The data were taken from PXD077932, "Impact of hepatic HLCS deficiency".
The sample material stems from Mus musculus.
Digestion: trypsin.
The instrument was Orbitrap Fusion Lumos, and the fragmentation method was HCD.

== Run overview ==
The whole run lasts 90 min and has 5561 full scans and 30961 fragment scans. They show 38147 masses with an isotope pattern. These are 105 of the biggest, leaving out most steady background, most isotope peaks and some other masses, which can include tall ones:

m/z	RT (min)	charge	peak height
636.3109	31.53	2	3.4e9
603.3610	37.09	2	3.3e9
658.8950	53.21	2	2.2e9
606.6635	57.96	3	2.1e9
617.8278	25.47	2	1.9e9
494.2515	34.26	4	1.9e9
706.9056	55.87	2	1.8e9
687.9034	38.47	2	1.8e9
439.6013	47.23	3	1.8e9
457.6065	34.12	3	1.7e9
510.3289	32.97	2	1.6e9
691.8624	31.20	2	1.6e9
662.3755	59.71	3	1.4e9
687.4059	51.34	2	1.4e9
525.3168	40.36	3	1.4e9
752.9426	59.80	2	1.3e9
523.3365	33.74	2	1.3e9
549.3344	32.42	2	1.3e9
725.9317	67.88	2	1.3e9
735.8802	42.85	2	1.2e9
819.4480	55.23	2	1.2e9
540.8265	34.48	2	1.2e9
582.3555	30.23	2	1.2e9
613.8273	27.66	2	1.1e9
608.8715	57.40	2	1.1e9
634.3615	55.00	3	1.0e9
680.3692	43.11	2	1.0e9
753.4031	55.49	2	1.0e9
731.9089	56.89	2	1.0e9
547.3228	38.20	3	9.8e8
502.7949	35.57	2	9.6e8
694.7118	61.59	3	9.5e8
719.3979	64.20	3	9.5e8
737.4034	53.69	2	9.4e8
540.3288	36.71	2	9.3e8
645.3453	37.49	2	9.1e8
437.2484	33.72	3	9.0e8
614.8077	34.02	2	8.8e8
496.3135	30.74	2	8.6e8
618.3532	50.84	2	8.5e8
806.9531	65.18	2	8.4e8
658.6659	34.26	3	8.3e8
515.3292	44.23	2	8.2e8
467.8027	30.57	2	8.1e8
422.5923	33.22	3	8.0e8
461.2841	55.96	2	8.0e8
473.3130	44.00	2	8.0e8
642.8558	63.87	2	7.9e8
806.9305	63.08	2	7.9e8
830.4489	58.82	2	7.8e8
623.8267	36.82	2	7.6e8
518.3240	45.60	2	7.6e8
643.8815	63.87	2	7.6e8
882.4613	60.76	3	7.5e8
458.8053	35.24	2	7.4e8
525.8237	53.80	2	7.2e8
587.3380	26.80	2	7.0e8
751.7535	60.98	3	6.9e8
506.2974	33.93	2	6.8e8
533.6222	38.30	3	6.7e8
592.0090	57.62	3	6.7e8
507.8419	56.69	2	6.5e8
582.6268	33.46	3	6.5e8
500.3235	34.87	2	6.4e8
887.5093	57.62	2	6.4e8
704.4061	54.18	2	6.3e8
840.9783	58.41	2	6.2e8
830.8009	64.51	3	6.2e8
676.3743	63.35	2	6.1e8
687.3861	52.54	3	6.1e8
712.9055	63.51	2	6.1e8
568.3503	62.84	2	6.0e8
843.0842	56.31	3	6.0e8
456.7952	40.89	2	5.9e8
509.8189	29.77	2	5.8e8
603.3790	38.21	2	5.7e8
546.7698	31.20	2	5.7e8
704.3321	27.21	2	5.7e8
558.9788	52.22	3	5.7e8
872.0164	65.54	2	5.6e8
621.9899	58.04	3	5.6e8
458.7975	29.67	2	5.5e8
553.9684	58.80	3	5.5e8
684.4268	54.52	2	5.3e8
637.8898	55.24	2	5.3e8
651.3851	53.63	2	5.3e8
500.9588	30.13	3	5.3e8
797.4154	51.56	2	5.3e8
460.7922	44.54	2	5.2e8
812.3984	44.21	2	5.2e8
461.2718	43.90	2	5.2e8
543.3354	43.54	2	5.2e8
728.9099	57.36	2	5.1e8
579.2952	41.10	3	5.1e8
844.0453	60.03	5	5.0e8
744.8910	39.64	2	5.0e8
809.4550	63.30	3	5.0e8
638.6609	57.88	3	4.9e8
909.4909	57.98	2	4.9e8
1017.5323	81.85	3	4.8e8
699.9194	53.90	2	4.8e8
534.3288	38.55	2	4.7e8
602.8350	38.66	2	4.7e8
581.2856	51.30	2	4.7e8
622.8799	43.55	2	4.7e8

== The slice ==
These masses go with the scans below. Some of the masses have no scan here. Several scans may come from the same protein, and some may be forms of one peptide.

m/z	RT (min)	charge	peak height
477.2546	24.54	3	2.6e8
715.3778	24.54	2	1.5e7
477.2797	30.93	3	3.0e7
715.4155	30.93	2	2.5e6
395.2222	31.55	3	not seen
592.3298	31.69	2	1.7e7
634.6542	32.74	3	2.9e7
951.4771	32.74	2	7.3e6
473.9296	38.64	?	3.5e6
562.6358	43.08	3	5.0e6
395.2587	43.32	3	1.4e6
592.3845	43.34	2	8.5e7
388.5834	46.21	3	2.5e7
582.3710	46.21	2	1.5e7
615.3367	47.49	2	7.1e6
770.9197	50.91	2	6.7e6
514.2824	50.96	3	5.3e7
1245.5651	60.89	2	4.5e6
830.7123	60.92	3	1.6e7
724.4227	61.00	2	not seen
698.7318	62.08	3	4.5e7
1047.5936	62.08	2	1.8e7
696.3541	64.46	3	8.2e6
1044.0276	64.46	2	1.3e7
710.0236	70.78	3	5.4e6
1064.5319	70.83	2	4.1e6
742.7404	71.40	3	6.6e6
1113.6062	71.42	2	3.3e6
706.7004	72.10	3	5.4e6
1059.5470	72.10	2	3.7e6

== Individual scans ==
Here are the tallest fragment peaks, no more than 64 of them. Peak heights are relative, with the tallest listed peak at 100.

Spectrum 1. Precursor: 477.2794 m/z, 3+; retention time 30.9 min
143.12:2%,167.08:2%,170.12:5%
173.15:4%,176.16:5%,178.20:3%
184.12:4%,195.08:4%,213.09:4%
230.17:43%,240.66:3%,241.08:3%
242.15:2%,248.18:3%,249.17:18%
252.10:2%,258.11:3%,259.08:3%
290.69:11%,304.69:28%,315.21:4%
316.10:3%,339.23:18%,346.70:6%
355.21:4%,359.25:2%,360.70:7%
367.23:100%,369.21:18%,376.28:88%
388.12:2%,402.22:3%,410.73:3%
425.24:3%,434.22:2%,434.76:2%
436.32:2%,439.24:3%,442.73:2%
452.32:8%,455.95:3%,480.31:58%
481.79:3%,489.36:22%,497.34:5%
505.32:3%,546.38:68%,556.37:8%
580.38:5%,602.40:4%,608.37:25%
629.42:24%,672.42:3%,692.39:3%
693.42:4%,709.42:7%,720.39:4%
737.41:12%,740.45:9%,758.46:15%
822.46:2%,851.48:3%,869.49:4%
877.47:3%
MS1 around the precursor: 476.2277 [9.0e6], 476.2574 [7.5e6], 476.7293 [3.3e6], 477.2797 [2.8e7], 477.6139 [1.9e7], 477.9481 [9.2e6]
Assignment: [TMT6plex]-HLQEM[Oxidation]GLK[TMT6plex] 99%
Source protein: Alanine--glyoxylate aminotransferase (Agxt, O35423)
Fragment annotation:
- 184.12: b1(2+)
- 230.17: tag ion
- 240.66: b2(2+)
- 242.15: int. LQ
- 258.11: int. QE
- 304.69: b3(2+)
- 339.23: a1
- 359.25: y1-17
- 360.70: b4-17(2+)
- 367.23: b1
- 369.21: b4(2+)
- 376.28: y1
- 434.22: b5-17(2+)
- 442.73: b5(2+)
- 452.32: a2
- 455.95: p-64(3+)
- 480.31: b2
- 489.36: y2
- 546.38: y3
- 580.38: a3
- 608.37: b3
- 629.42: y4-64
- 693.42: y4
- 709.42: a4
- 720.39: b4-17
- 737.41: b4
- 758.46: y5-64
- 822.46: y5
- 877.47: b6-64

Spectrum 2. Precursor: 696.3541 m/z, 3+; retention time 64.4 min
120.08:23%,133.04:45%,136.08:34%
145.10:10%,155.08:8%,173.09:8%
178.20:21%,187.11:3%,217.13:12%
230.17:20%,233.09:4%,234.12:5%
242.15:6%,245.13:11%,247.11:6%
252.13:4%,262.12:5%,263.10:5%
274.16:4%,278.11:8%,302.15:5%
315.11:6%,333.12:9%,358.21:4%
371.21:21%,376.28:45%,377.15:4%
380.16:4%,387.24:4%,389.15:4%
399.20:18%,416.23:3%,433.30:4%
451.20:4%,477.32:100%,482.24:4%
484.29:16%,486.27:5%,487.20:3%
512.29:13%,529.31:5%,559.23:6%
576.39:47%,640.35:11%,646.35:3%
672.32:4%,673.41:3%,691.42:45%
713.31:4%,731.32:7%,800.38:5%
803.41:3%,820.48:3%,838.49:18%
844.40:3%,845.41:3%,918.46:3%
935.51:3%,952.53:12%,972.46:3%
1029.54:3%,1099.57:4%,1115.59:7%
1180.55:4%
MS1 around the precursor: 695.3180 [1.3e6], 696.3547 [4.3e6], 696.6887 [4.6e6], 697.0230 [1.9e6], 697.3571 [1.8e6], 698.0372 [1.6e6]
Assignment: TAC[Carbamidomethyl]PGPFLQYNFDVTK[TMT6plex] 99%
Source protein: Acetyl-coenzyme A synthetase, cytoplasmic (Acss2, Q9QXG4)
Fragment annotation:
- 120.08: Imm-F
- 133.04: Imm-C(cam)
- 136.08: Imm-Y
- 145.10: a2
- 155.08: b2-18
- 173.09: b2
- 217.13: int. PF-28
- 230.17: tag ion
- 234.12: int. NF-28
- 242.15: int. LQ
- 245.13: int. PF
- 252.13: int. PGP
- 262.12: int. NF
- 263.10: int. FD
- 278.11: int. YN
- 302.15: int. GPF
- 315.11: b3-18
- 333.12: b3
- 358.21: int. PFL
- 376.28: y1
- 377.15: int. NFD
- 399.20: int. PGPF
- 477.32: y2
- 486.27: int. PFLQ
- 487.20: b5
- 512.29: int. PGPFL
- 576.39: y3
- 640.35: int. PGPFLQ
- 673.41: y4-18
- 691.42: y4
- 713.31: b7-18
- 731.32: b7
- 820.48: y5-18
- 838.49: y5
- 844.40: b8
- 935.51: y6-17
- 952.53: y6
- 972.46: b9
- 1115.59: y7

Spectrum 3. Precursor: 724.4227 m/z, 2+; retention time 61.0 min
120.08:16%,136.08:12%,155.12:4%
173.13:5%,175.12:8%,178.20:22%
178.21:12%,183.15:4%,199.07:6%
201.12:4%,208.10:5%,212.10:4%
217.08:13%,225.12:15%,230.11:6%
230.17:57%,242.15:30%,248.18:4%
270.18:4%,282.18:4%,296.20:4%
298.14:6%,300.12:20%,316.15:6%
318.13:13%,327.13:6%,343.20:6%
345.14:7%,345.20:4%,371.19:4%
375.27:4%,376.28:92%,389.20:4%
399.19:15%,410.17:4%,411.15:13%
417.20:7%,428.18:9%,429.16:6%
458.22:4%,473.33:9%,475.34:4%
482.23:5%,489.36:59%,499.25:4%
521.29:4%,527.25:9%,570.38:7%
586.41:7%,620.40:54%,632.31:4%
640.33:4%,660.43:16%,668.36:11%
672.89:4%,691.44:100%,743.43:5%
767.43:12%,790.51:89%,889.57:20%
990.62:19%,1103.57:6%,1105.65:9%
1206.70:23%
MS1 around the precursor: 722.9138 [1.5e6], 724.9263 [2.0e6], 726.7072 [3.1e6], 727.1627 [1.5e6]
Assignment: IQTDTVVAMLK[TMT6plex] 99%
Source protein: Porphobilinogen deaminase (Hmbs, P22907)
Fragment annotation:
- 173.13: int. TV-28
- 199.07: int. TD-18
- 201.12: int. TV
- 212.10: int. QT-18
- 217.08: int. TD
- 225.12: b2-17
- 230.11: int. QT
- 230.17: tag ion
- 242.15: b2
- 270.18: int. VVA
- 298.14: int. DTV-18
- 300.12: int. TDT-18
- 316.15: int. DTV
- 318.13: int. TDT
- 327.13: int. QTD-18
- 343.20: b3
- 345.14: int. QTD
- 376.28: y1
- 417.20: int. TDTV
- 458.22: b4
- 489.36: y2
- 620.40: y3
- 640.33: b6-18
- 691.44: y4
- 790.51: y5
- 889.57: y6
- 990.62: y7
- 1105.65: y8
- 1206.70: y9

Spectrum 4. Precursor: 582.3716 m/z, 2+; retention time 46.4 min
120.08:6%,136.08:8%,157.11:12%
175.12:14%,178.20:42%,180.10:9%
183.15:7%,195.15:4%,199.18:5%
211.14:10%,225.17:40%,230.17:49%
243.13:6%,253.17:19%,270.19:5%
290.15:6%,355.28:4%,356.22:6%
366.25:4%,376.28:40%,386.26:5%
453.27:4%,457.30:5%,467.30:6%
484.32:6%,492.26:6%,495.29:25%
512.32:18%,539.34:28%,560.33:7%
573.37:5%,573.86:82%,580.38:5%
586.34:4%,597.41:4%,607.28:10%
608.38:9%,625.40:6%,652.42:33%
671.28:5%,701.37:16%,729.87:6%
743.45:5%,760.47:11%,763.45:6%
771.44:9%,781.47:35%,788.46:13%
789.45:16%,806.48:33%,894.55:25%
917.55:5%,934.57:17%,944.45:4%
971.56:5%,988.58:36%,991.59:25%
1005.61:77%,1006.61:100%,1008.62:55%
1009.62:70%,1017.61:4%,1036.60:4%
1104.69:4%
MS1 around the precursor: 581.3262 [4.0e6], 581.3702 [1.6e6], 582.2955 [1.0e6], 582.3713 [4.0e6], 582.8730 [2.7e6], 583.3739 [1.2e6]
Assignment: RLIELYK[TMT6plex] 99%
Source protein: Transaldolase (Taldo1, Q93092)
Fragment annotation:
- 136.08: Imm-Y
- 230.17: tag ion
- 253.17: b2-17
- 270.19: b2
- 355.28: a3
- 356.22: int. LIE
- 366.25: b3-17
- 376.28: y1
- 484.32: a4
- 495.29: b4-17
- 512.32: b4
- 539.34: y2
- 573.37: p-18(2+)
- 573.86: p-17(2+)
- 597.41: a5
- 608.38: b5-17
- 625.40: b5
- 652.42: y3
- 760.47: a6
- 763.45: y4-18
- 771.44: b6-17
- 781.47: y4
- 788.46: b6
- 894.55: y5

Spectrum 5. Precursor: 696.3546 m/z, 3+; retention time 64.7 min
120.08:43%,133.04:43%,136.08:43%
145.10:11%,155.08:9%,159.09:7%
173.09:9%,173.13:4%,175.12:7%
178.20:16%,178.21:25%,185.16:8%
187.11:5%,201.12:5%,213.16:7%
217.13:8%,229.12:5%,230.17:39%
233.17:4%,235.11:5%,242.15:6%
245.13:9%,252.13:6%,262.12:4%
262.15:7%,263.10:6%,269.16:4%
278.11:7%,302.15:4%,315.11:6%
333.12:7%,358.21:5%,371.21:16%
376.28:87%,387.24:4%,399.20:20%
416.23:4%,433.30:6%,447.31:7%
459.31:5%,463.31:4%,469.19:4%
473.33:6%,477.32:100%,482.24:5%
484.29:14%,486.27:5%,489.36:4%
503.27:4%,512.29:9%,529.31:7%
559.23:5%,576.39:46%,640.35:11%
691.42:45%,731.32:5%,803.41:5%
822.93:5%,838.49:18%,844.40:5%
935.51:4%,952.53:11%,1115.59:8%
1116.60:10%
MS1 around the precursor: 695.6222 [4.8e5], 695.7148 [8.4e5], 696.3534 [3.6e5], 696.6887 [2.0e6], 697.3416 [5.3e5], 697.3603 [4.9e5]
Same precursor as scan 2 and at about the same time. Recurring here: that scan's b8, y1, y2, y3, y4, y5, y6 and y7.
Assignment: TAC[Carbamidomethyl]PGPFLQYNFDVTK[TMT6plex] 99%
Source protein: Acetyl-coenzyme A synthetase, cytoplasmic (Acss2, Q9QXG4)
Fragment annotation:
- 120.08: Imm-F
- 133.04: Imm-C(cam)
- 136.08: Imm-Y
- 145.10: a2
- 155.08: b2-18
- 173.09: b2
- 173.13: int. VT-28
- 201.12: int. VT
- 217.13: int. PF-28
- 230.17: tag ion
- 235.11: int. FD-28
- 242.15: int. LQ
- 245.13: int. PF
- 252.13: int. PGP
- 262.12: int. NF
- 263.10: int. FD
- 278.11: int. YN
- 302.15: int. GPF
- 315.11: b3-18
- 333.12: b3
- 358.21: int. PFL
- 376.28: y1
- 399.20: int. PGPF
- 459.31: y2-18
- 469.19: b5-18
- 477.32: y2
- 486.27: int. PFLQ
- 512.29: int. PGPFL
- 576.39: y3
- 640.35: int. PGPFLQ
- 691.42: y4
- 731.32: b7
- 838.49: y5
- 844.40: b8
- 935.51: y6-17
- 952.53: y6
- 1115.59: y7
- 1116.60: y7 13C

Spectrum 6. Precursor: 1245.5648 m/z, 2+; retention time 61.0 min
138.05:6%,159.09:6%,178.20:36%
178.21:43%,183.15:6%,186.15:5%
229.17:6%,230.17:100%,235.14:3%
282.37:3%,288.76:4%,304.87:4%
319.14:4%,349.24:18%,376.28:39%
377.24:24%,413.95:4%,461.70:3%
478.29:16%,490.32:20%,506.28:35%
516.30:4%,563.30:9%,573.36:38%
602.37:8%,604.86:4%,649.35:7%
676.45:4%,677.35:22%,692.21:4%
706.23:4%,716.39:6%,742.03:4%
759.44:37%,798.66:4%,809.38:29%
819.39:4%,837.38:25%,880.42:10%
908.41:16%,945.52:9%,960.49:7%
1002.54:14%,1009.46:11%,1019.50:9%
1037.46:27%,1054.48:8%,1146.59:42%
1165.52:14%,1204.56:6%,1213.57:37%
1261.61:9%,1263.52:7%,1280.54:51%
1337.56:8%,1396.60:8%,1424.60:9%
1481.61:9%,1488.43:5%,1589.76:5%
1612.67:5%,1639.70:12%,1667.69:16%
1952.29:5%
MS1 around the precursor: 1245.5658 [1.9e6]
Assignment: [TMT6plex]-FEGNC[Carbamidomethyl]AEQDGSGWWM[Oxidation]NK[TMT6plex] 99%
Source protein: Fibrinogen gamma chain (Fgg, Q8VCM7)
Fragment annotation:
- 159.09: Imm-W
- 230.17: tag ion
- 349.24: a1
- 376.28: y1
- 377.24: b1
- 478.29: a2
- 490.32: y2
- 506.28: b2
- 563.30: b3
- 573.36: y3-64
- 649.35: a4
- 677.35: b4
- 759.44: y4-64
- 809.38: a5
- 837.38: b5
- 880.42: a6
- 908.41: b6
- 945.52: y5-64
- 1002.54: y6-64
- 1009.46: a7
- 1037.46: b7
- 1146.59: y8-64
- 1165.52: b8
- 1213.57: p-64(2+)
- 1261.61: y9-64
- 1263.52: b9-17
- 1280.54: b9
- 1337.56: b10
- 1396.60: a11
- 1424.60: b11
- 1481.61: b12
- 1589.76: y12-64
- 1639.70: a13
- 1667.69: b13

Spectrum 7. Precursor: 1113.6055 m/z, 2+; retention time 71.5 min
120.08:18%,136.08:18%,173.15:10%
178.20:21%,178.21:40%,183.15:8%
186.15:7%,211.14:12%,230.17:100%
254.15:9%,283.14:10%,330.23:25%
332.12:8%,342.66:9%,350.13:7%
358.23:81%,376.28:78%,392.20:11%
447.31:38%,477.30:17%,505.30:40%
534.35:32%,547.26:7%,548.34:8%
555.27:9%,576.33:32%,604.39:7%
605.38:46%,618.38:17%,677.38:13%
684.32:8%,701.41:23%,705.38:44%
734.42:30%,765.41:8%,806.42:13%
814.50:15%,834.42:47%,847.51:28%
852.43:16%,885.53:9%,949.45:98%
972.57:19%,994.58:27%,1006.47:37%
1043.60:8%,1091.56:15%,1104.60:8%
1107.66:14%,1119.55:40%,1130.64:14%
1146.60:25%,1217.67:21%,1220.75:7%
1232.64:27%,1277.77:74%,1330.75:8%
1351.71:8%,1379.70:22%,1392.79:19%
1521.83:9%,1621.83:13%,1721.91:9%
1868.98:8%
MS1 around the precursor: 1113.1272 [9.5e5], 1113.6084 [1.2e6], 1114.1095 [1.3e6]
Assignment: [TMT6plex]-QFAEEN[Deamidated]GLLFLEASAK[TMT6plex] 99%
Source protein: Ras-related protein Rab-14 (Rab14, Q91V41)
Fragment annotation:
- 120.08: Imm-F
- 230.17: tag ion
- 330.23: a1
- 358.23: b1
- 376.28: y1
- 447.31: y2
- 477.30: a2
- 505.30: b2
- 534.35: y3
- 548.34: a3
- 576.33: b3
- 605.38: y4
- 677.38: a4
- 705.38: b4
- 734.42: y5
- 806.42: a5
- 834.42: b5
- 847.51: y6
- 949.45: b6
- 994.58: y7
- 1006.47: b7
- 1091.56: a8
- 1104.60: p-18(2+)
- 1107.66: y8
- 1119.55: b8
- 1220.75: y9
- 1232.64: b9
- 1277.77: y10
- 1351.71: a10
- 1379.70: b10
- 1392.79: y11
- 1521.83: y12
- 1621.83: b12
- 1721.91: y14
- 1868.98: y15

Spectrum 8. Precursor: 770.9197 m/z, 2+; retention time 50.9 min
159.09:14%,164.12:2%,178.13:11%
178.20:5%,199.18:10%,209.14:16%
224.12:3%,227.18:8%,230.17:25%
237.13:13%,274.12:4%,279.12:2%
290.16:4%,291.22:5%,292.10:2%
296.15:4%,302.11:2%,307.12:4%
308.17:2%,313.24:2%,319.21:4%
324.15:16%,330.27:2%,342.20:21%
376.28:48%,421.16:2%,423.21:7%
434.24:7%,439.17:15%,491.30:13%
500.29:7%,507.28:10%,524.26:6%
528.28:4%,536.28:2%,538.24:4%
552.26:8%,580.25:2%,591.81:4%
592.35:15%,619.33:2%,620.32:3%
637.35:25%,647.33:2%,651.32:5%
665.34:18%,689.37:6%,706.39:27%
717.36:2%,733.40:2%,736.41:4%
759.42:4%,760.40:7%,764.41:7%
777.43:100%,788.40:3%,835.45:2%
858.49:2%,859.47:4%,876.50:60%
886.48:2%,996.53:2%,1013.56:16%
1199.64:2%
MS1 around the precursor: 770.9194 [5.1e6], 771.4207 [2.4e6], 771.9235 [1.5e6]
Assignment: ILDWHVANTDK[TMT6plex] 99%
Source protein: Transaldolase (Taldo1, Q93092)
Fragment annotation:
- 159.09: Imm-W
- 199.18: a2
- 209.14: int. HV-28
- 227.18: b2
- 230.17: tag ion
- 237.13: int. HV
- 274.12: int. DW-28
- 296.15: int. WH-28
- 302.11: int. DW
- 308.17: int. HVA
- 324.15: int. WH
- 342.20: b3
- 376.28: y1
- 423.21: int. WHV
- 439.17: int. DWH
- 491.30: y2
- 500.29: a4
- 507.28: y7(2+)
- 528.28: b4
- 538.24: int. DWHV
- 552.26: int. LDWH
- 591.81: y8-17(2+)
- 592.35: y3
- 637.35: a5
- 647.33: b5-18
- 665.34: b5
- 689.37: y4-17
- 706.39: y4
- 736.41: a6
- 759.42: y5-18
- 760.40: y5-17
- 764.41: b6
- 777.43: y5
- 835.45: b7
- 858.49: y6-18
- 859.47: y6-17
- 876.50: y6
- 996.53: y7-17
- 1013.56: y7
- 1199.64: y8

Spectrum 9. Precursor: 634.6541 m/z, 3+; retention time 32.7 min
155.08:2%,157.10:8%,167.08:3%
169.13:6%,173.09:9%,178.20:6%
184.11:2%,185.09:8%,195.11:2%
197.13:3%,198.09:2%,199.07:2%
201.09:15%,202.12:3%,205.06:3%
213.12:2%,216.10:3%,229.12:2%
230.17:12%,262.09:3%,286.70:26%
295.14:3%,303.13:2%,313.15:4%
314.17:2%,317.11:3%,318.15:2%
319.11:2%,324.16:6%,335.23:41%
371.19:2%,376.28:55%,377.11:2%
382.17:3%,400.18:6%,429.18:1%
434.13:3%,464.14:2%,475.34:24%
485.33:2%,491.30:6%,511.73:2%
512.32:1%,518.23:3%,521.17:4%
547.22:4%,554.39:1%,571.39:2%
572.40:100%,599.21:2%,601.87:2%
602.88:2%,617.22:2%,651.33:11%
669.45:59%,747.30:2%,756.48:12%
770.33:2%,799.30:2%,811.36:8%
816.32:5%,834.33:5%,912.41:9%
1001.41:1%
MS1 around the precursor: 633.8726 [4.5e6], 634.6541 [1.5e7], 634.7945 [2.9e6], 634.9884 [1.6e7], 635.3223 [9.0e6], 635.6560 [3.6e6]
Assignment: AELGM[Oxidation]NDSPSQSPPVK[TMT6plex] 99%
Source protein: Acetyl-coenzyme A synthetase, cytoplasmic (Acss2, Q9QXG4)
Fragment annotation:
- 157.10: int. SP-28
- 167.08: int. SP-18
- 169.13: int. PV-28
- 173.09: a2
- 185.09: int. SP
- 195.11: int. PP
- 197.13: int. PV
- 198.09: int. SQ-18
- 201.09: b2
- 205.06: int. GM[Oxidation]
- 216.10: int. SQ
- 230.17: tag ion
- 262.09: int. M[Oxidation]N
- 286.70: y3(2+)
- 295.14: int. PSQ-18
- 303.13: int. SQS
- 313.15: int. PSQ
- 314.17: b3
- 317.11: int. NDS
- 318.15: int. LGM[Oxidation]
- 319.11: int. GM[Oxidation]N
- 335.23: y4(2+)
- 371.19: b4
- 376.28: y1
- 377.11: int. M[Oxidation]ND
- 400.18: int. SPSQ
- 434.13: int. GM[Oxidation]ND
- 464.14: int. M[Oxidation]NDS
- 475.34: y2
- 518.23: b5
- 554.39: y3-18
- 572.40: y3
- 669.45: y4
- 747.30: b7
- 756.48: y5
- 770.33: b8-64
- 816.32: b8-18
- 834.33: b8

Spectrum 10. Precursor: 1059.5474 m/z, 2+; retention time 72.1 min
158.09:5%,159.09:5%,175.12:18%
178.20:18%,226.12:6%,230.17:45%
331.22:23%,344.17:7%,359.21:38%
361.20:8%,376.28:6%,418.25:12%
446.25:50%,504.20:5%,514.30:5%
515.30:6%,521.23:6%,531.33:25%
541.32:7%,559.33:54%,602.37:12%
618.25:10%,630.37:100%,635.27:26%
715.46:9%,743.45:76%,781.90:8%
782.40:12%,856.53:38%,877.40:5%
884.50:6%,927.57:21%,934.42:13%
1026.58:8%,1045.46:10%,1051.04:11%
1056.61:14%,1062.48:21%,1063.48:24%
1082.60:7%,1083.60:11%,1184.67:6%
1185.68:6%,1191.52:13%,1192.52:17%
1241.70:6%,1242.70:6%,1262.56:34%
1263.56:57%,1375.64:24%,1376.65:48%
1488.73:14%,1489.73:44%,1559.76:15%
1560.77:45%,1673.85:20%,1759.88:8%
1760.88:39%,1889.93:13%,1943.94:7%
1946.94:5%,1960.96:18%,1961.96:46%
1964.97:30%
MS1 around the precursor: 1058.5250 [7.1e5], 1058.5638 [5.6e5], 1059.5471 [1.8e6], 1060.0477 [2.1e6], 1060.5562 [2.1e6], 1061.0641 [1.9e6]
Assignment: [TMT6plex]-ESLALIAEQGLENC[Carbamidomethyl]WR 99%
Source protein: Alanine--glyoxylate aminotransferase (Agxt, O35423)
Fragment annotation:
- 158.09: y1-17
- 159.09: Imm-W
- 175.12: y1
- 230.17: tag ion
- 331.22: a1
- 344.17: y2-17
- 359.21: b1
- 361.20: y2
- 418.25: a2
- 446.25: b2
- 504.20: y3-17
- 521.23: y3
- 531.33: a3
- 541.32: b3-18
- 559.33: b3
- 602.37: a4
- 618.25: y4-17
- 630.37: b4
- 635.27: y4
- 715.46: a5
- 743.45: b5
- 856.53: b6
- 877.40: y6
- 927.57: b7
- 934.42: y7
- 1045.46: y8-17
- 1056.61: b8
- 1062.48: y8
- 1063.48: y8 13C
- 1184.67: b9
- 1185.68: b9 13C
- 1191.52: y9
- 1192.52: y9 13C
- 1241.70: b10
- 1242.70: b10 13C
- 1262.56: y10
- 1375.64: y11
- 1488.73: y12
- 1559.76: y13
- 1759.88: y15

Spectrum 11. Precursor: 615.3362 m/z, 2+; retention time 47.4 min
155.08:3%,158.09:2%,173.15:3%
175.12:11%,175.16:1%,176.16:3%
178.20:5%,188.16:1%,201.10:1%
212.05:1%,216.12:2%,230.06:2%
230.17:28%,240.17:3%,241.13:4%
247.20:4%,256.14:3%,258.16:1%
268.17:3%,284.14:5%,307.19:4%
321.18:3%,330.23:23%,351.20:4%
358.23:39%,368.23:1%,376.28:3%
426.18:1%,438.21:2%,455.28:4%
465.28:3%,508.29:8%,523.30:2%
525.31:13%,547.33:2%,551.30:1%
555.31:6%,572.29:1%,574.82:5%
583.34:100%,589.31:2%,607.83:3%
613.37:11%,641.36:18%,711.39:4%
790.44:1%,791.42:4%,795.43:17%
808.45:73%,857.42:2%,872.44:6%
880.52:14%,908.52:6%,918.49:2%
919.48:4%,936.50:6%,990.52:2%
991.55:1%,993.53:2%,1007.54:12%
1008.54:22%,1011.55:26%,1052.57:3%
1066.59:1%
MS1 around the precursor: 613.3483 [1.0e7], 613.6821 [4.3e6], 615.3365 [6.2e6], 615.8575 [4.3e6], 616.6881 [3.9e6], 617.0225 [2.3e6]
Assignment: [TMT6plex]-QPWPGIM[Oxidation]R 99%
Source protein: Acetyl-coenzyme A synthetase, cytoplasmic (Acss2, Q9QXG4)
Fragment annotation:
- 158.09: y1-17
- 175.12: y1
- 230.17: tag ion
- 258.16: y2-64
- 268.17: int. PGI
- 330.23: a1
- 358.23: b1
- 438.21: int. PWPG
- 455.28: b2
- 525.31: y5-64
- 551.30: int. PWPGI
- 572.29: y5-17
- 583.34: p-64(2+)
- 589.31: y5
- 613.37: a3
- 641.36: b3
- 711.39: y6-64
- 795.43: b5
- 808.45: y7-64
- 872.44: y7
- 880.52: a6
- 908.52: b6
- 991.55: b7-64

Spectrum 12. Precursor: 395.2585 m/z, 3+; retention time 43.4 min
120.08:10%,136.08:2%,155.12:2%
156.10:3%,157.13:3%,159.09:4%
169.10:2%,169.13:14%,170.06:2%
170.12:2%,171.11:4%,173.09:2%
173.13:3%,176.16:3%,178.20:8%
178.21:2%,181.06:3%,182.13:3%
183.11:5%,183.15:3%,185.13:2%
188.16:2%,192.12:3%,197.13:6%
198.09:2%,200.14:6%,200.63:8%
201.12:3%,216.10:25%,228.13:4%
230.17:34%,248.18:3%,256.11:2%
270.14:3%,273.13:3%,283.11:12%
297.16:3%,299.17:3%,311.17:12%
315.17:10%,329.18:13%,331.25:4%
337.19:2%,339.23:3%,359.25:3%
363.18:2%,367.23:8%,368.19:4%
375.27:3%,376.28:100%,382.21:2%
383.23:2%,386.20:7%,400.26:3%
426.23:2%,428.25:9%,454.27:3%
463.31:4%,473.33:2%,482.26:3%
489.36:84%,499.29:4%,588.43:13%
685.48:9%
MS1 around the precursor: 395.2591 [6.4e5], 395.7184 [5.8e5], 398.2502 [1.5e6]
Assignment: LSQVAPVLK[TMT6plex] 99%
Source protein: Cysteine sulfinic acid decarboxylase (Csad, Q9DBE0)
Fragment annotation:
- 169.10: int. AP
- 169.13: int. PV-28
- 171.11: int. VA
- 173.13: a2
- 183.11: b2-18
- 197.13: int. PV
- 198.09: int. SQ-18
- 200.14: int. QV-28
- 201.12: b2
- 216.10: int. SQ
- 228.13: int. QV
- 230.17: tag ion
- 297.16: int. SQV-18
- 299.17: int. QVA
- 311.17: b3-18
- 315.17: int. SQV
- 329.18: b3
- 359.25: y1-17
- 376.28: y1
- 386.20: int. SQVA
- 400.26: a4
- 428.25: b4
- 482.26: b5-17
- 489.36: y2
- 499.29: b5
- 588.43: y3
- 685.48: y4

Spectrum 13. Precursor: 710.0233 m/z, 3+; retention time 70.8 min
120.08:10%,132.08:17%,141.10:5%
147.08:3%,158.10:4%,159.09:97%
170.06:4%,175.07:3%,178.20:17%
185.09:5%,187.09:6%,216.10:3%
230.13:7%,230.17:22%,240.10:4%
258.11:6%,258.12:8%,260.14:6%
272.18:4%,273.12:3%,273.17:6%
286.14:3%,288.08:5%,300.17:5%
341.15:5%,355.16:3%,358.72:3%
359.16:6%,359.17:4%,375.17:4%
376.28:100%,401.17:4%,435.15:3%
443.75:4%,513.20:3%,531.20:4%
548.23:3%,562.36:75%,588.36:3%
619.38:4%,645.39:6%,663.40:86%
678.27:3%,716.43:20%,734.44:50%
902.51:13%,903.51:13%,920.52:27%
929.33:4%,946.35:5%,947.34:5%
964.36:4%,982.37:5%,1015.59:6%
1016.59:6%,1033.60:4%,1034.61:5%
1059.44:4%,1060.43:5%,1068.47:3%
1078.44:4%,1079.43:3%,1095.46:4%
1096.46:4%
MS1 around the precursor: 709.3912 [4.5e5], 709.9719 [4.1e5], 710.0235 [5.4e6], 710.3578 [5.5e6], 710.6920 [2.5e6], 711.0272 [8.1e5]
Assignment: SSTTNGFDDGIIWATWK[TMT6plex] 99%
Source protein: Fibrinogen gamma chain (Fgg, Q8VCM7)
Fragment annotation:
- 120.08: Imm-F
- 147.08: a2
- 159.09: Imm-W
- 175.07: b2
- 216.10: int. TN
- 230.13: int. WA-28
- 230.17: tag ion
- 258.11: b3-18
- 258.12: int. WA
- 272.18: int. IW-28
- 273.12: int. TNG
- 273.17: y2-17(2+)
- 286.14: int. DGI
- 288.08: int. DDG
- 300.17: int. IW
- 358.72: y4-18(2+)
- 359.16: b4-18
- 359.17: int. WAT
- 376.28: y1
- 401.17: int. DDGI
- 435.15: int. GFDD
- 531.20: b6-17
- 548.23: b6
- 562.36: y2
- 645.39: y3-18
- 663.40: y3
- 678.27: b7-17
- 716.43: y4-18
- 734.44: y4
- 902.51: y5-18
- 903.51: y5-18 13C
- 920.52: y5
- 964.36: b10-18
- 982.37: b10
- 1015.59: y6-18
- 1016.59: y6-18 13C
- 1033.60: y6
- 1034.61: y6 13C
- 1095.46: b11
- 1096.46: b11 13C

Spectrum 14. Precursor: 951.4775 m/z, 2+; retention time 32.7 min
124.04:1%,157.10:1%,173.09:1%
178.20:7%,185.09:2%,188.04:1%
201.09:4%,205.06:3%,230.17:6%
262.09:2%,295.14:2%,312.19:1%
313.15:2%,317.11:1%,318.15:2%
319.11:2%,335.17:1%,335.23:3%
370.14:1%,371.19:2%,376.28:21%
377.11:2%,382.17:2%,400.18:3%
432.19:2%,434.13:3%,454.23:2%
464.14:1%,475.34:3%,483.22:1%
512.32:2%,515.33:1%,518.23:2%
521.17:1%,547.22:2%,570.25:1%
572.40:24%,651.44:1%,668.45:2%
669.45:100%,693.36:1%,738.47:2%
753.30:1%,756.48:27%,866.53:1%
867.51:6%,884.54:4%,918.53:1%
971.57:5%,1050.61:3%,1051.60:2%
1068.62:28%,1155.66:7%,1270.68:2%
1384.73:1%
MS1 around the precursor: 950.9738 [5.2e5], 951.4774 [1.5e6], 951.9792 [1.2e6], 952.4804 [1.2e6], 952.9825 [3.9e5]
Same neutral mass as scan 9, in a different charge state and at about the same time. Recurring here: scan 9's b2, b4, b5, y1, y2, y3, y4 and y5.
Assignment: AELGM[Oxidation]NDSPSQSPPVK[TMT6plex] 99%
Source protein: Acetyl-coenzyme A synthetase, cytoplasmic (Acss2, Q9QXG4)
Fragment annotation:
- 157.10: int. SP-28
- 173.09: a2
- 185.09: int. SP
- 201.09: b2
- 205.06: int. GM[Oxidation]
- 230.17: tag ion
- 262.09: int. M[Oxidation]N
- 295.14: int. PSQ-18
- 313.15: int. PSQ
- 317.11: int. NDS
- 318.15: int. LGM[Oxidation]
- 319.11: int. GM[Oxidation]N
- 371.19: b4
- 376.28: y1
- 377.11: int. M[Oxidation]ND
- 400.18: int. SPSQ
- 432.19: int. LGM[Oxidation]N
- 434.13: int. GM[Oxidation]ND
- 454.23: b5-64
- 464.14: int. M[Oxidation]NDS
- 475.34: y2
- 518.23: b5
- 572.40: y3
- 651.44: y4-18
- 669.45: y4
- 738.47: y5-18
- 756.48: y5
- 866.53: y6-18
- 867.51: y6-17
- 884.54: y6
- 971.57: y7
- 1050.61: y8-18
- 1051.60: y8-17
- 1068.62: y8
- 1155.66: y9
- 1270.68: y10
- 1384.73: y11

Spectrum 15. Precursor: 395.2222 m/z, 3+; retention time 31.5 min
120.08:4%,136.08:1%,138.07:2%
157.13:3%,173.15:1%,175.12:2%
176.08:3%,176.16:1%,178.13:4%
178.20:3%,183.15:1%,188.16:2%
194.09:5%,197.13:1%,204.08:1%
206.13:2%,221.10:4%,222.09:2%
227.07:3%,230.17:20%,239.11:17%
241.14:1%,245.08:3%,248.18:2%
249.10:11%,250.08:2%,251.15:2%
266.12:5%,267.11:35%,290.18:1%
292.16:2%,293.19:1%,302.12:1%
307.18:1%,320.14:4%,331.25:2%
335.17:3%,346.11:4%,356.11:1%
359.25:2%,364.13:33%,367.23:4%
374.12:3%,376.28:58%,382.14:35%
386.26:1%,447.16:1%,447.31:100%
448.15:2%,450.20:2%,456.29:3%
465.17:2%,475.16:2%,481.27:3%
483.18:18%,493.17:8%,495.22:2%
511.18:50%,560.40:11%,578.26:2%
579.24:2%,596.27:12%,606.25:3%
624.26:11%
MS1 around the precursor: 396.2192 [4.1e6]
Assignment: [Acetyl]-MFRM[Oxidation]LAK[TMT6plex] 55%; [Acetyl]-M[Oxidation]FRMLAK[TMT6plex] 40%
The fragments leave the site open.
Source protein: Alanine--glyoxylate aminotransferase (Agxt, O35423)
Fragment annotation (first sequence):
- 120.08: Imm-F
- 230.17: tag ion
- 359.25: y1-17
- 376.28: y1
- 447.31: y2
- 560.40: y3
- 596.27: a4
- 606.25: b4-18
- 624.26: b4

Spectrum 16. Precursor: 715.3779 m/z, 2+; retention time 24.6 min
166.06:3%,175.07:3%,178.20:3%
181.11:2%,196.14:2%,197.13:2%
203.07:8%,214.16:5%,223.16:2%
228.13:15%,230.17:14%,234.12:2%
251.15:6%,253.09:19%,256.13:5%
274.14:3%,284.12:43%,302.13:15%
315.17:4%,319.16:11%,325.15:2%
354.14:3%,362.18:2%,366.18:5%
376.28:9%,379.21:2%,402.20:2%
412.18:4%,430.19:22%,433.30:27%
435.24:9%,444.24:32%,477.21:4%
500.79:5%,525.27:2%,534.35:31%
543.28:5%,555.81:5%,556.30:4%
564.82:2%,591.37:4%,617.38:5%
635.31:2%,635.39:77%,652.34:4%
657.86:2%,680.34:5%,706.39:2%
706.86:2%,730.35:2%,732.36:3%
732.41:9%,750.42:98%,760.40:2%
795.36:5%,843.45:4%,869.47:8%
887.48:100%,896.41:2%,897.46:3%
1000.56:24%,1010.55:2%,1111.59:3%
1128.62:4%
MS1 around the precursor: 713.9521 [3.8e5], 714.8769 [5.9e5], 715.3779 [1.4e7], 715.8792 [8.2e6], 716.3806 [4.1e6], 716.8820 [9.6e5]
Assignment: DSVQIHDTTGK[TMT6plex] 99%
Source protein: Fibrinogen gamma chain (Fgg, Q8VCM7)
Fragment annotation:
- 175.07: a2
- 203.07: b2
- 223.16: int. IH-28
- 228.13: int. VQ
- 230.17: tag ion
- 251.15: int. IH
- 253.09: int. HD
- 274.14: a3
- 284.12: b3-18
- 302.13: b3
- 315.17: int. SVQ
- 354.14: int. HDT
- 366.18: int. IHD
- 376.28: y1
- 379.21: int. QIH
- 402.20: a4
- 412.18: b4-18
- 430.19: b4
- 433.30: y2
- 435.24: y6-18(2+)
- 444.24: y6(2+)
- 500.79: y7(2+)
- 525.27: b5-18
- 534.35: y3
- 543.28: b5
- 555.81: y8-18(2+)
- 556.30: y8-17(2+)
- 564.82: y8(2+)
- 617.38: y4-18
- 635.39: y4
- 652.34: a6
- 657.86: y10(2+)
- 680.34: b6
- 706.86: p-17(2+)
- 732.41: y5-18
- 750.42: y5
- 795.36: b7
- 869.47: y6-18
- 887.48: y6
- 896.41: b8
- 1000.56: y7
- 1111.59: y8-17
- 1128.62: y8

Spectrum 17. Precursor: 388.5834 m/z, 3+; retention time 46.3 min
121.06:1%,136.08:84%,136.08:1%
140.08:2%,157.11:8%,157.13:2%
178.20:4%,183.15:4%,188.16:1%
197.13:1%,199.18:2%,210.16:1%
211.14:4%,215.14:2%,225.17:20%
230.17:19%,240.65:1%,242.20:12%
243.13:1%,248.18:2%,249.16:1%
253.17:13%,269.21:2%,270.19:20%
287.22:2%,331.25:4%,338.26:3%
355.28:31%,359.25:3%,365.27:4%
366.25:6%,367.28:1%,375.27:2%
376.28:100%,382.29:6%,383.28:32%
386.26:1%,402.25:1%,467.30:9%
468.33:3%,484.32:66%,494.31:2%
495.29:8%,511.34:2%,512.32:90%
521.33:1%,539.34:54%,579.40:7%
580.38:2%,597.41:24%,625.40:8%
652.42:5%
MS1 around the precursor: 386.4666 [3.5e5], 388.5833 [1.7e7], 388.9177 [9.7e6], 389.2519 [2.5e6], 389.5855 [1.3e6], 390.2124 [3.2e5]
The same neutral mass as scan 4, in a different charge state and at about the same time. Recurring here: that scan's b2, b4, b5, y1, y2 and y3.
Assignment: RLIELYK[TMT6plex] 99%
Source protein: Transaldolase (Taldo1, Q93092)
Fragment annotation:
- 136.08: Imm-Y
- 215.14: int. IE-28
- 230.17: tag ion
- 242.20: a2
- 243.13: int. IE
- 253.17: b2-17
- 270.19: b2
- 355.28: a3
- 359.25: y1-17
- 365.27: b3-18
- 366.25: b3-17
- 376.28: y1
- 383.28: b3
- 484.32: a4
- 494.31: b4-18
- 495.29: b4-17
- 512.32: b4
- 521.33: y2-18
- 539.34: y2
- 597.41: a5
- 625.40: b5
- 652.42: y3

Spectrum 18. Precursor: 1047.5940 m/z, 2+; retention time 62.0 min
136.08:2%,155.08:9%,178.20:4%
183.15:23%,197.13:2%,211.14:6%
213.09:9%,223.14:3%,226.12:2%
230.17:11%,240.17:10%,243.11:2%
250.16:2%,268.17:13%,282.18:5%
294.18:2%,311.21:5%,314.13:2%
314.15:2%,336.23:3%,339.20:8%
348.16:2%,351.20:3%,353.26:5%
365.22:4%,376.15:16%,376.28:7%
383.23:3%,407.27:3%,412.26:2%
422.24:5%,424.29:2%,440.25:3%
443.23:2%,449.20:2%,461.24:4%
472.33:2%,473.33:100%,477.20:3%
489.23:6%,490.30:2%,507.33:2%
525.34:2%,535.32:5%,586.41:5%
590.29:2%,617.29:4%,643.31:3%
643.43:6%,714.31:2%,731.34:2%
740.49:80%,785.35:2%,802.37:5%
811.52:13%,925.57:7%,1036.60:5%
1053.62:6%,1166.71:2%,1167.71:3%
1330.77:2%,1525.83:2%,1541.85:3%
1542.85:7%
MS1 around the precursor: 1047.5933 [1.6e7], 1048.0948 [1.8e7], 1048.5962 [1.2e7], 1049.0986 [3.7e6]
Assignment: IGPIATPDYIQNAPGLPK[TMT6plex] 98%
Source protein: Acetyl-coenzyme A synthetase, cytoplasmic (Acss2, Q9QXG4)
Fragment annotation:
- 136.08: Imm-Y
- 155.08: int. GP
- 183.15: int. PI-28
- 211.14: int. PI
- 213.09: int. PD
- 226.12: int. APG
- 230.17: tag ion
- 240.17: a3
- 243.11: int. QN
- 250.16: b3-18
- 268.17: b3
- 282.18: int. PIA
- 314.13: int. TPD
- 314.15: int. QNA
- 339.20: int. GPIA
- 365.22: int. PGLP
- 376.15: int. PDY
- 376.28: y1
- 383.23: int. PIAT
- 473.33: y2
- 477.20: int. TPDY
- 489.23: int. PDYI
- 535.32: b6-18
- 586.41: y3
- 617.29: int. PDYIQ
- 643.43: y4
- 731.34: int. PDYIQN
- 740.49: y5
- 811.52: y6
- 925.57: y7
- 1036.60: y8-17
- 1053.62: y8
- 1166.71: y9
- 1167.71: y9 13C
- 1541.85: y12

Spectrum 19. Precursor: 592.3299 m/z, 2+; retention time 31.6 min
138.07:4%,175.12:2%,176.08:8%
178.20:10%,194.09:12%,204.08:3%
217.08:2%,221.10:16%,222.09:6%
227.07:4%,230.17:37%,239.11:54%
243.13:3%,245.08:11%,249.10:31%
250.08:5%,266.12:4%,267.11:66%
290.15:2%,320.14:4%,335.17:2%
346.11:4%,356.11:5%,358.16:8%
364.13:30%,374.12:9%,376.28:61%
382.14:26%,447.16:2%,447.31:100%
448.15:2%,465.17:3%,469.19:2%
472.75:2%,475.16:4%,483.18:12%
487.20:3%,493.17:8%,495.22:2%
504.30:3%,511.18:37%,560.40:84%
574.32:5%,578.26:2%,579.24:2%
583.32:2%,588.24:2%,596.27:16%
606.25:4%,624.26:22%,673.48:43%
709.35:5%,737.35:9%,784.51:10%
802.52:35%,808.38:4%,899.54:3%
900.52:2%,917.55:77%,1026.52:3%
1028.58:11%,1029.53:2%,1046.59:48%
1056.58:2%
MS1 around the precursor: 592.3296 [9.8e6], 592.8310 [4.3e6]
Assignment: [Acetyl]-M[Oxidation]FRMLAK[TMT6plex] 65%; [Acetyl]-MFRM[Oxidation]LAK[TMT6plex] 25%
The fragments leave the site open.
Source protein: Alanine--glyoxylate aminotransferase (Agxt, O35423)
Fragment annotation (first sequence):
- 230.17: tag ion
- 376.28: y1
- 447.31: y2
- 560.40: y3
- 583.32: p-18(2+)
- 596.27: a4
- 606.25: b4-18
- 624.26: b4
- 709.35: a5
- 737.35: b5
- 808.38: b6

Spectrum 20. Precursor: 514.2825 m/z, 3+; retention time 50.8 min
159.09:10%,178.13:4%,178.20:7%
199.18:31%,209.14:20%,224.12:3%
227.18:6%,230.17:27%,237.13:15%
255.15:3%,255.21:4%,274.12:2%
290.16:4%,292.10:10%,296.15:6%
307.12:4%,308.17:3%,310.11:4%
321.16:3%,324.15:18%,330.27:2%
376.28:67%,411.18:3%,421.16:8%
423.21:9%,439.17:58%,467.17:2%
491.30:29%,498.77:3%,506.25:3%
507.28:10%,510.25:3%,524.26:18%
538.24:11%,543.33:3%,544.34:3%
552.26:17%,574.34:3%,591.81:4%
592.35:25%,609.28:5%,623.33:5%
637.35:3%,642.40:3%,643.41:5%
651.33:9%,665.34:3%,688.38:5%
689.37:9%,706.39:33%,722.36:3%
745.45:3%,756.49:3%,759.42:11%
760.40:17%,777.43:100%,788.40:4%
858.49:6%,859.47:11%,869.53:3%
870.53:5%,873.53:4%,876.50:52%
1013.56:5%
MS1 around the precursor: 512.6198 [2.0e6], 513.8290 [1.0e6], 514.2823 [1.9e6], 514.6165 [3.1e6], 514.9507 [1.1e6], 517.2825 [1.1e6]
The same neutral mass as scan 8, at another charge and at about the same time. Recurring here: that scan's y1, y2, y3, y4, y5, y6, y7 and y7(2+).
Assignment: ILDWHVANTDK[TMT6plex] 99%
Source protein: Transaldolase (Taldo1, Q93092)
Fragment annotation:
- 159.09: Imm-W
- 199.18: a2
- 209.14: int. HV-28
- 227.18: b2
- 230.17: tag ion
- 237.13: int. HV
- 296.15: int. WH-28
- 308.17: int. HVA
- 324.15: int. WH
- 376.28: y1
- 423.21: int. WHV
- 439.17: int. DWH
- 491.30: y2
- 498.77: y7-17(2+)
- 507.28: y7(2+)
- 538.24: int. DWHV
- 552.26: int. LDWH
- 574.34: y3-18
- 591.81: y8-17(2+)
- 592.35: y3
- 637.35: a5
- 665.34: b5
- 688.38: y4-18
- 689.37: y4-17
- 706.39: y4
- 759.42: y5-18
- 760.40: y5-17
- 777.43: y5
- 858.49: y6-18
- 859.47: y6-17
- 876.50: y6
- 1013.56: y7

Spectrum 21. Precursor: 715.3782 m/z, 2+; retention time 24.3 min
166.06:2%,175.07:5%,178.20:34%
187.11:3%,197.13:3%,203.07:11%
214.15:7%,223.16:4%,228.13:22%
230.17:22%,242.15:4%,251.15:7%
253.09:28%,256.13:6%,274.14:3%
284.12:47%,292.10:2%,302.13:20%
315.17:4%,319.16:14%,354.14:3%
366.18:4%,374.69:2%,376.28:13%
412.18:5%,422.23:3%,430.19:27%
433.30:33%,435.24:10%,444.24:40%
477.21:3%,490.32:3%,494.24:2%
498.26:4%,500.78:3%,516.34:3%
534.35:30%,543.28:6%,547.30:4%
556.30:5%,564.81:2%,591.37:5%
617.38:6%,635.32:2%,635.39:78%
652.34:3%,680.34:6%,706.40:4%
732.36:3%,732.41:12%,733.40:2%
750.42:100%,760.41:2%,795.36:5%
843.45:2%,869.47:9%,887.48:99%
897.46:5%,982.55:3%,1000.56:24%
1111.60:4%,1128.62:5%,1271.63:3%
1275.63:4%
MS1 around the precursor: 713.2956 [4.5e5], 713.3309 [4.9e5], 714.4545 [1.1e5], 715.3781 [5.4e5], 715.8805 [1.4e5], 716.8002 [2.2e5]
The same precursor as scan 16 and at about the same time. Recurring here: scan 16's y4, y5, y6, y6(2+), y7, y7(2+), y8 and y8(2+).
Assignment: DSVQIHDTTGK[TMT6plex] 99%
Source protein: Fibrinogen gamma chain (Fgg, Q8VCM7)
Fragment annotation:
- 175.07: a2
- 187.11: int. SV
- 203.07: b2
- 214.15: int. QI-28
- 223.16: int. IH-28
- 228.13: int. VQ
- 230.17: tag ion
- 242.15: int. QI
- 251.15: int. IH
- 253.09: int. HD
- 274.14: a3
- 284.12: b3-18
- 302.13: b3
- 315.17: int. SVQ
- 354.14: int. HDT
- 366.18: int. IHD
- 376.28: y1
- 412.18: b4-18
- 430.19: b4
- 433.30: y2
- 435.24: y6-18(2+)
- 444.24: y6(2+)
- 494.24: int. QIHD
- 500.78: y7(2+)
- 516.34: y3-18
- 534.35: y3
- 543.28: b5
- 556.30: y8-17(2+)
- 564.81: y8(2+)
- 617.38: y4-18
- 635.39: y4
- 652.34: a6
- 680.34: b6
- 732.41: y5-18
- 733.40: y5-17
- 750.42: y5
- 795.36: b7
- 869.47: y6-18
- 887.48: y6
- 982.55: y7-18
- 1000.56: y7
- 1111.60: y8-17
- 1128.62: y8

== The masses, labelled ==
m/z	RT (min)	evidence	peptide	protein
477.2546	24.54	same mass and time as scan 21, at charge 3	DSVQIHDTTGK[TMT6plex]	Fgg
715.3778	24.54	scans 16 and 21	DSVQIHDTTGK[TMT6plex]	Fgg
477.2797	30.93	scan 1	[TMT6plex]-HLQEM[Oxidation]GLK[TMT6plex]	Agxt
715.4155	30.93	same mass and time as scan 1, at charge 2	[TMT6plex]-HLQEM[Oxidation]GLK[TMT6plex]	Agxt
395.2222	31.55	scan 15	[Acetyl]-MFRM[Oxidation]LAK[TMT6plex] (site uncertain)	Agxt
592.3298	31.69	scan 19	[Acetyl]-M[Oxidation]FRMLAK[TMT6plex] (site uncertain)	Agxt
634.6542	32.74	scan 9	AELGM[Oxidation]NDSPSQSPPVK[TMT6plex]	Acss2
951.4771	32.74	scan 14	AELGM[Oxidation]NDSPSQSPPVK[TMT6plex]	Acss2
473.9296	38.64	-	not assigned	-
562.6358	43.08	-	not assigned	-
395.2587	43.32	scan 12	LSQVAPVLK[TMT6plex]	Csad
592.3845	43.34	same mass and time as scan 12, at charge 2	LSQVAPVLK[TMT6plex]	Csad
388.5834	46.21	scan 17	RLIELYK[TMT6plex]	Taldo1
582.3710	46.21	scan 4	RLIELYK[TMT6plex]	Taldo1
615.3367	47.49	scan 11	[TMT6plex]-QPWPGIM[Oxidation]R	Acss2
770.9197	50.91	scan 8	ILDWHVANTDK[TMT6plex]	Taldo1
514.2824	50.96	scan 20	ILDWHVANTDK[TMT6plex]	Taldo1
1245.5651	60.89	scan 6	[TMT6plex]-FEGNC[Carbamidomethyl]AEQDGSGWWM[Oxidation]NK[TMT6plex]	Fgg
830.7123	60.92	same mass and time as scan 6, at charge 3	[TMT6plex]-FEGNC[Carbamidomethyl]AEQDGSGWWM[Oxidation]NK[TMT6plex]	Fgg
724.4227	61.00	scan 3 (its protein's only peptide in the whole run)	IQTDTVVAMLK[TMT6plex]	Hmbs (rests on one peptide)
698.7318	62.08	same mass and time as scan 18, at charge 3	IGPIATPDYIQNAPGLPK[TMT6plex]	Acss2
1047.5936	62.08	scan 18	IGPIATPDYIQNAPGLPK[TMT6plex]	Acss2
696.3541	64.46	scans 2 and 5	TAC[Carbamidomethyl]PGPFLQYNFDVTK[TMT6plex]	Acss2
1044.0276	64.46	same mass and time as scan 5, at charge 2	TAC[Carbamidomethyl]PGPFLQYNFDVTK[TMT6plex]	Acss2
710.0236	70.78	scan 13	SSTTNGFDDGIIWATWK[TMT6plex]	Fgg
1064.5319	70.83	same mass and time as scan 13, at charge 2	SSTTNGFDDGIIWATWK[TMT6plex]	Fgg
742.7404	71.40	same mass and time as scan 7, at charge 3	[TMT6plex]-QFAEEN[Deamidated]GLLFLEASAK[TMT6plex]	Rab14
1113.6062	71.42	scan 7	[TMT6plex]-QFAEEN[Deamidated]GLLFLEASAK[TMT6plex]	Rab14
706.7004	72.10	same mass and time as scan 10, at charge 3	[TMT6plex]-ESLALIAEQGLENC[Carbamidomethyl]WR	Agxt
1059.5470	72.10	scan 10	[TMT6plex]-ESLALIAEQGLENC[Carbamidomethyl]WR	Agxt

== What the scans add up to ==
- Scans 1, 10, 15 and 19: 3 peptides of Alanine--glyoxylate aminotransferase (Agxt, O35423). These scans cover residues 1-7, 296-311 and 323-330 of its 414 residues.
- Scans 2, 5, 9, 11, 14 and 18: 4 peptides of Acetyl-coenzyme A synthetase, cytoplasmic (Acss2, Q9QXG4). These scans cover residues 73-88, 256-271, 520-527 and 639-656 of its 701 residues.
- Scans 4, 8, 17 and 20: 2 peptides of Transaldolase (Taldo1, Q93092). These scans cover residues 124-130 and 193-203 of its 337 residues.
- Scans 6, 13, 16 and 21: 3 peptides of Fibrinogen gamma chain (Fgg, Q8VCM7). These scans cover residues 166-176, 347-363 and 382-398 of its 436 residues.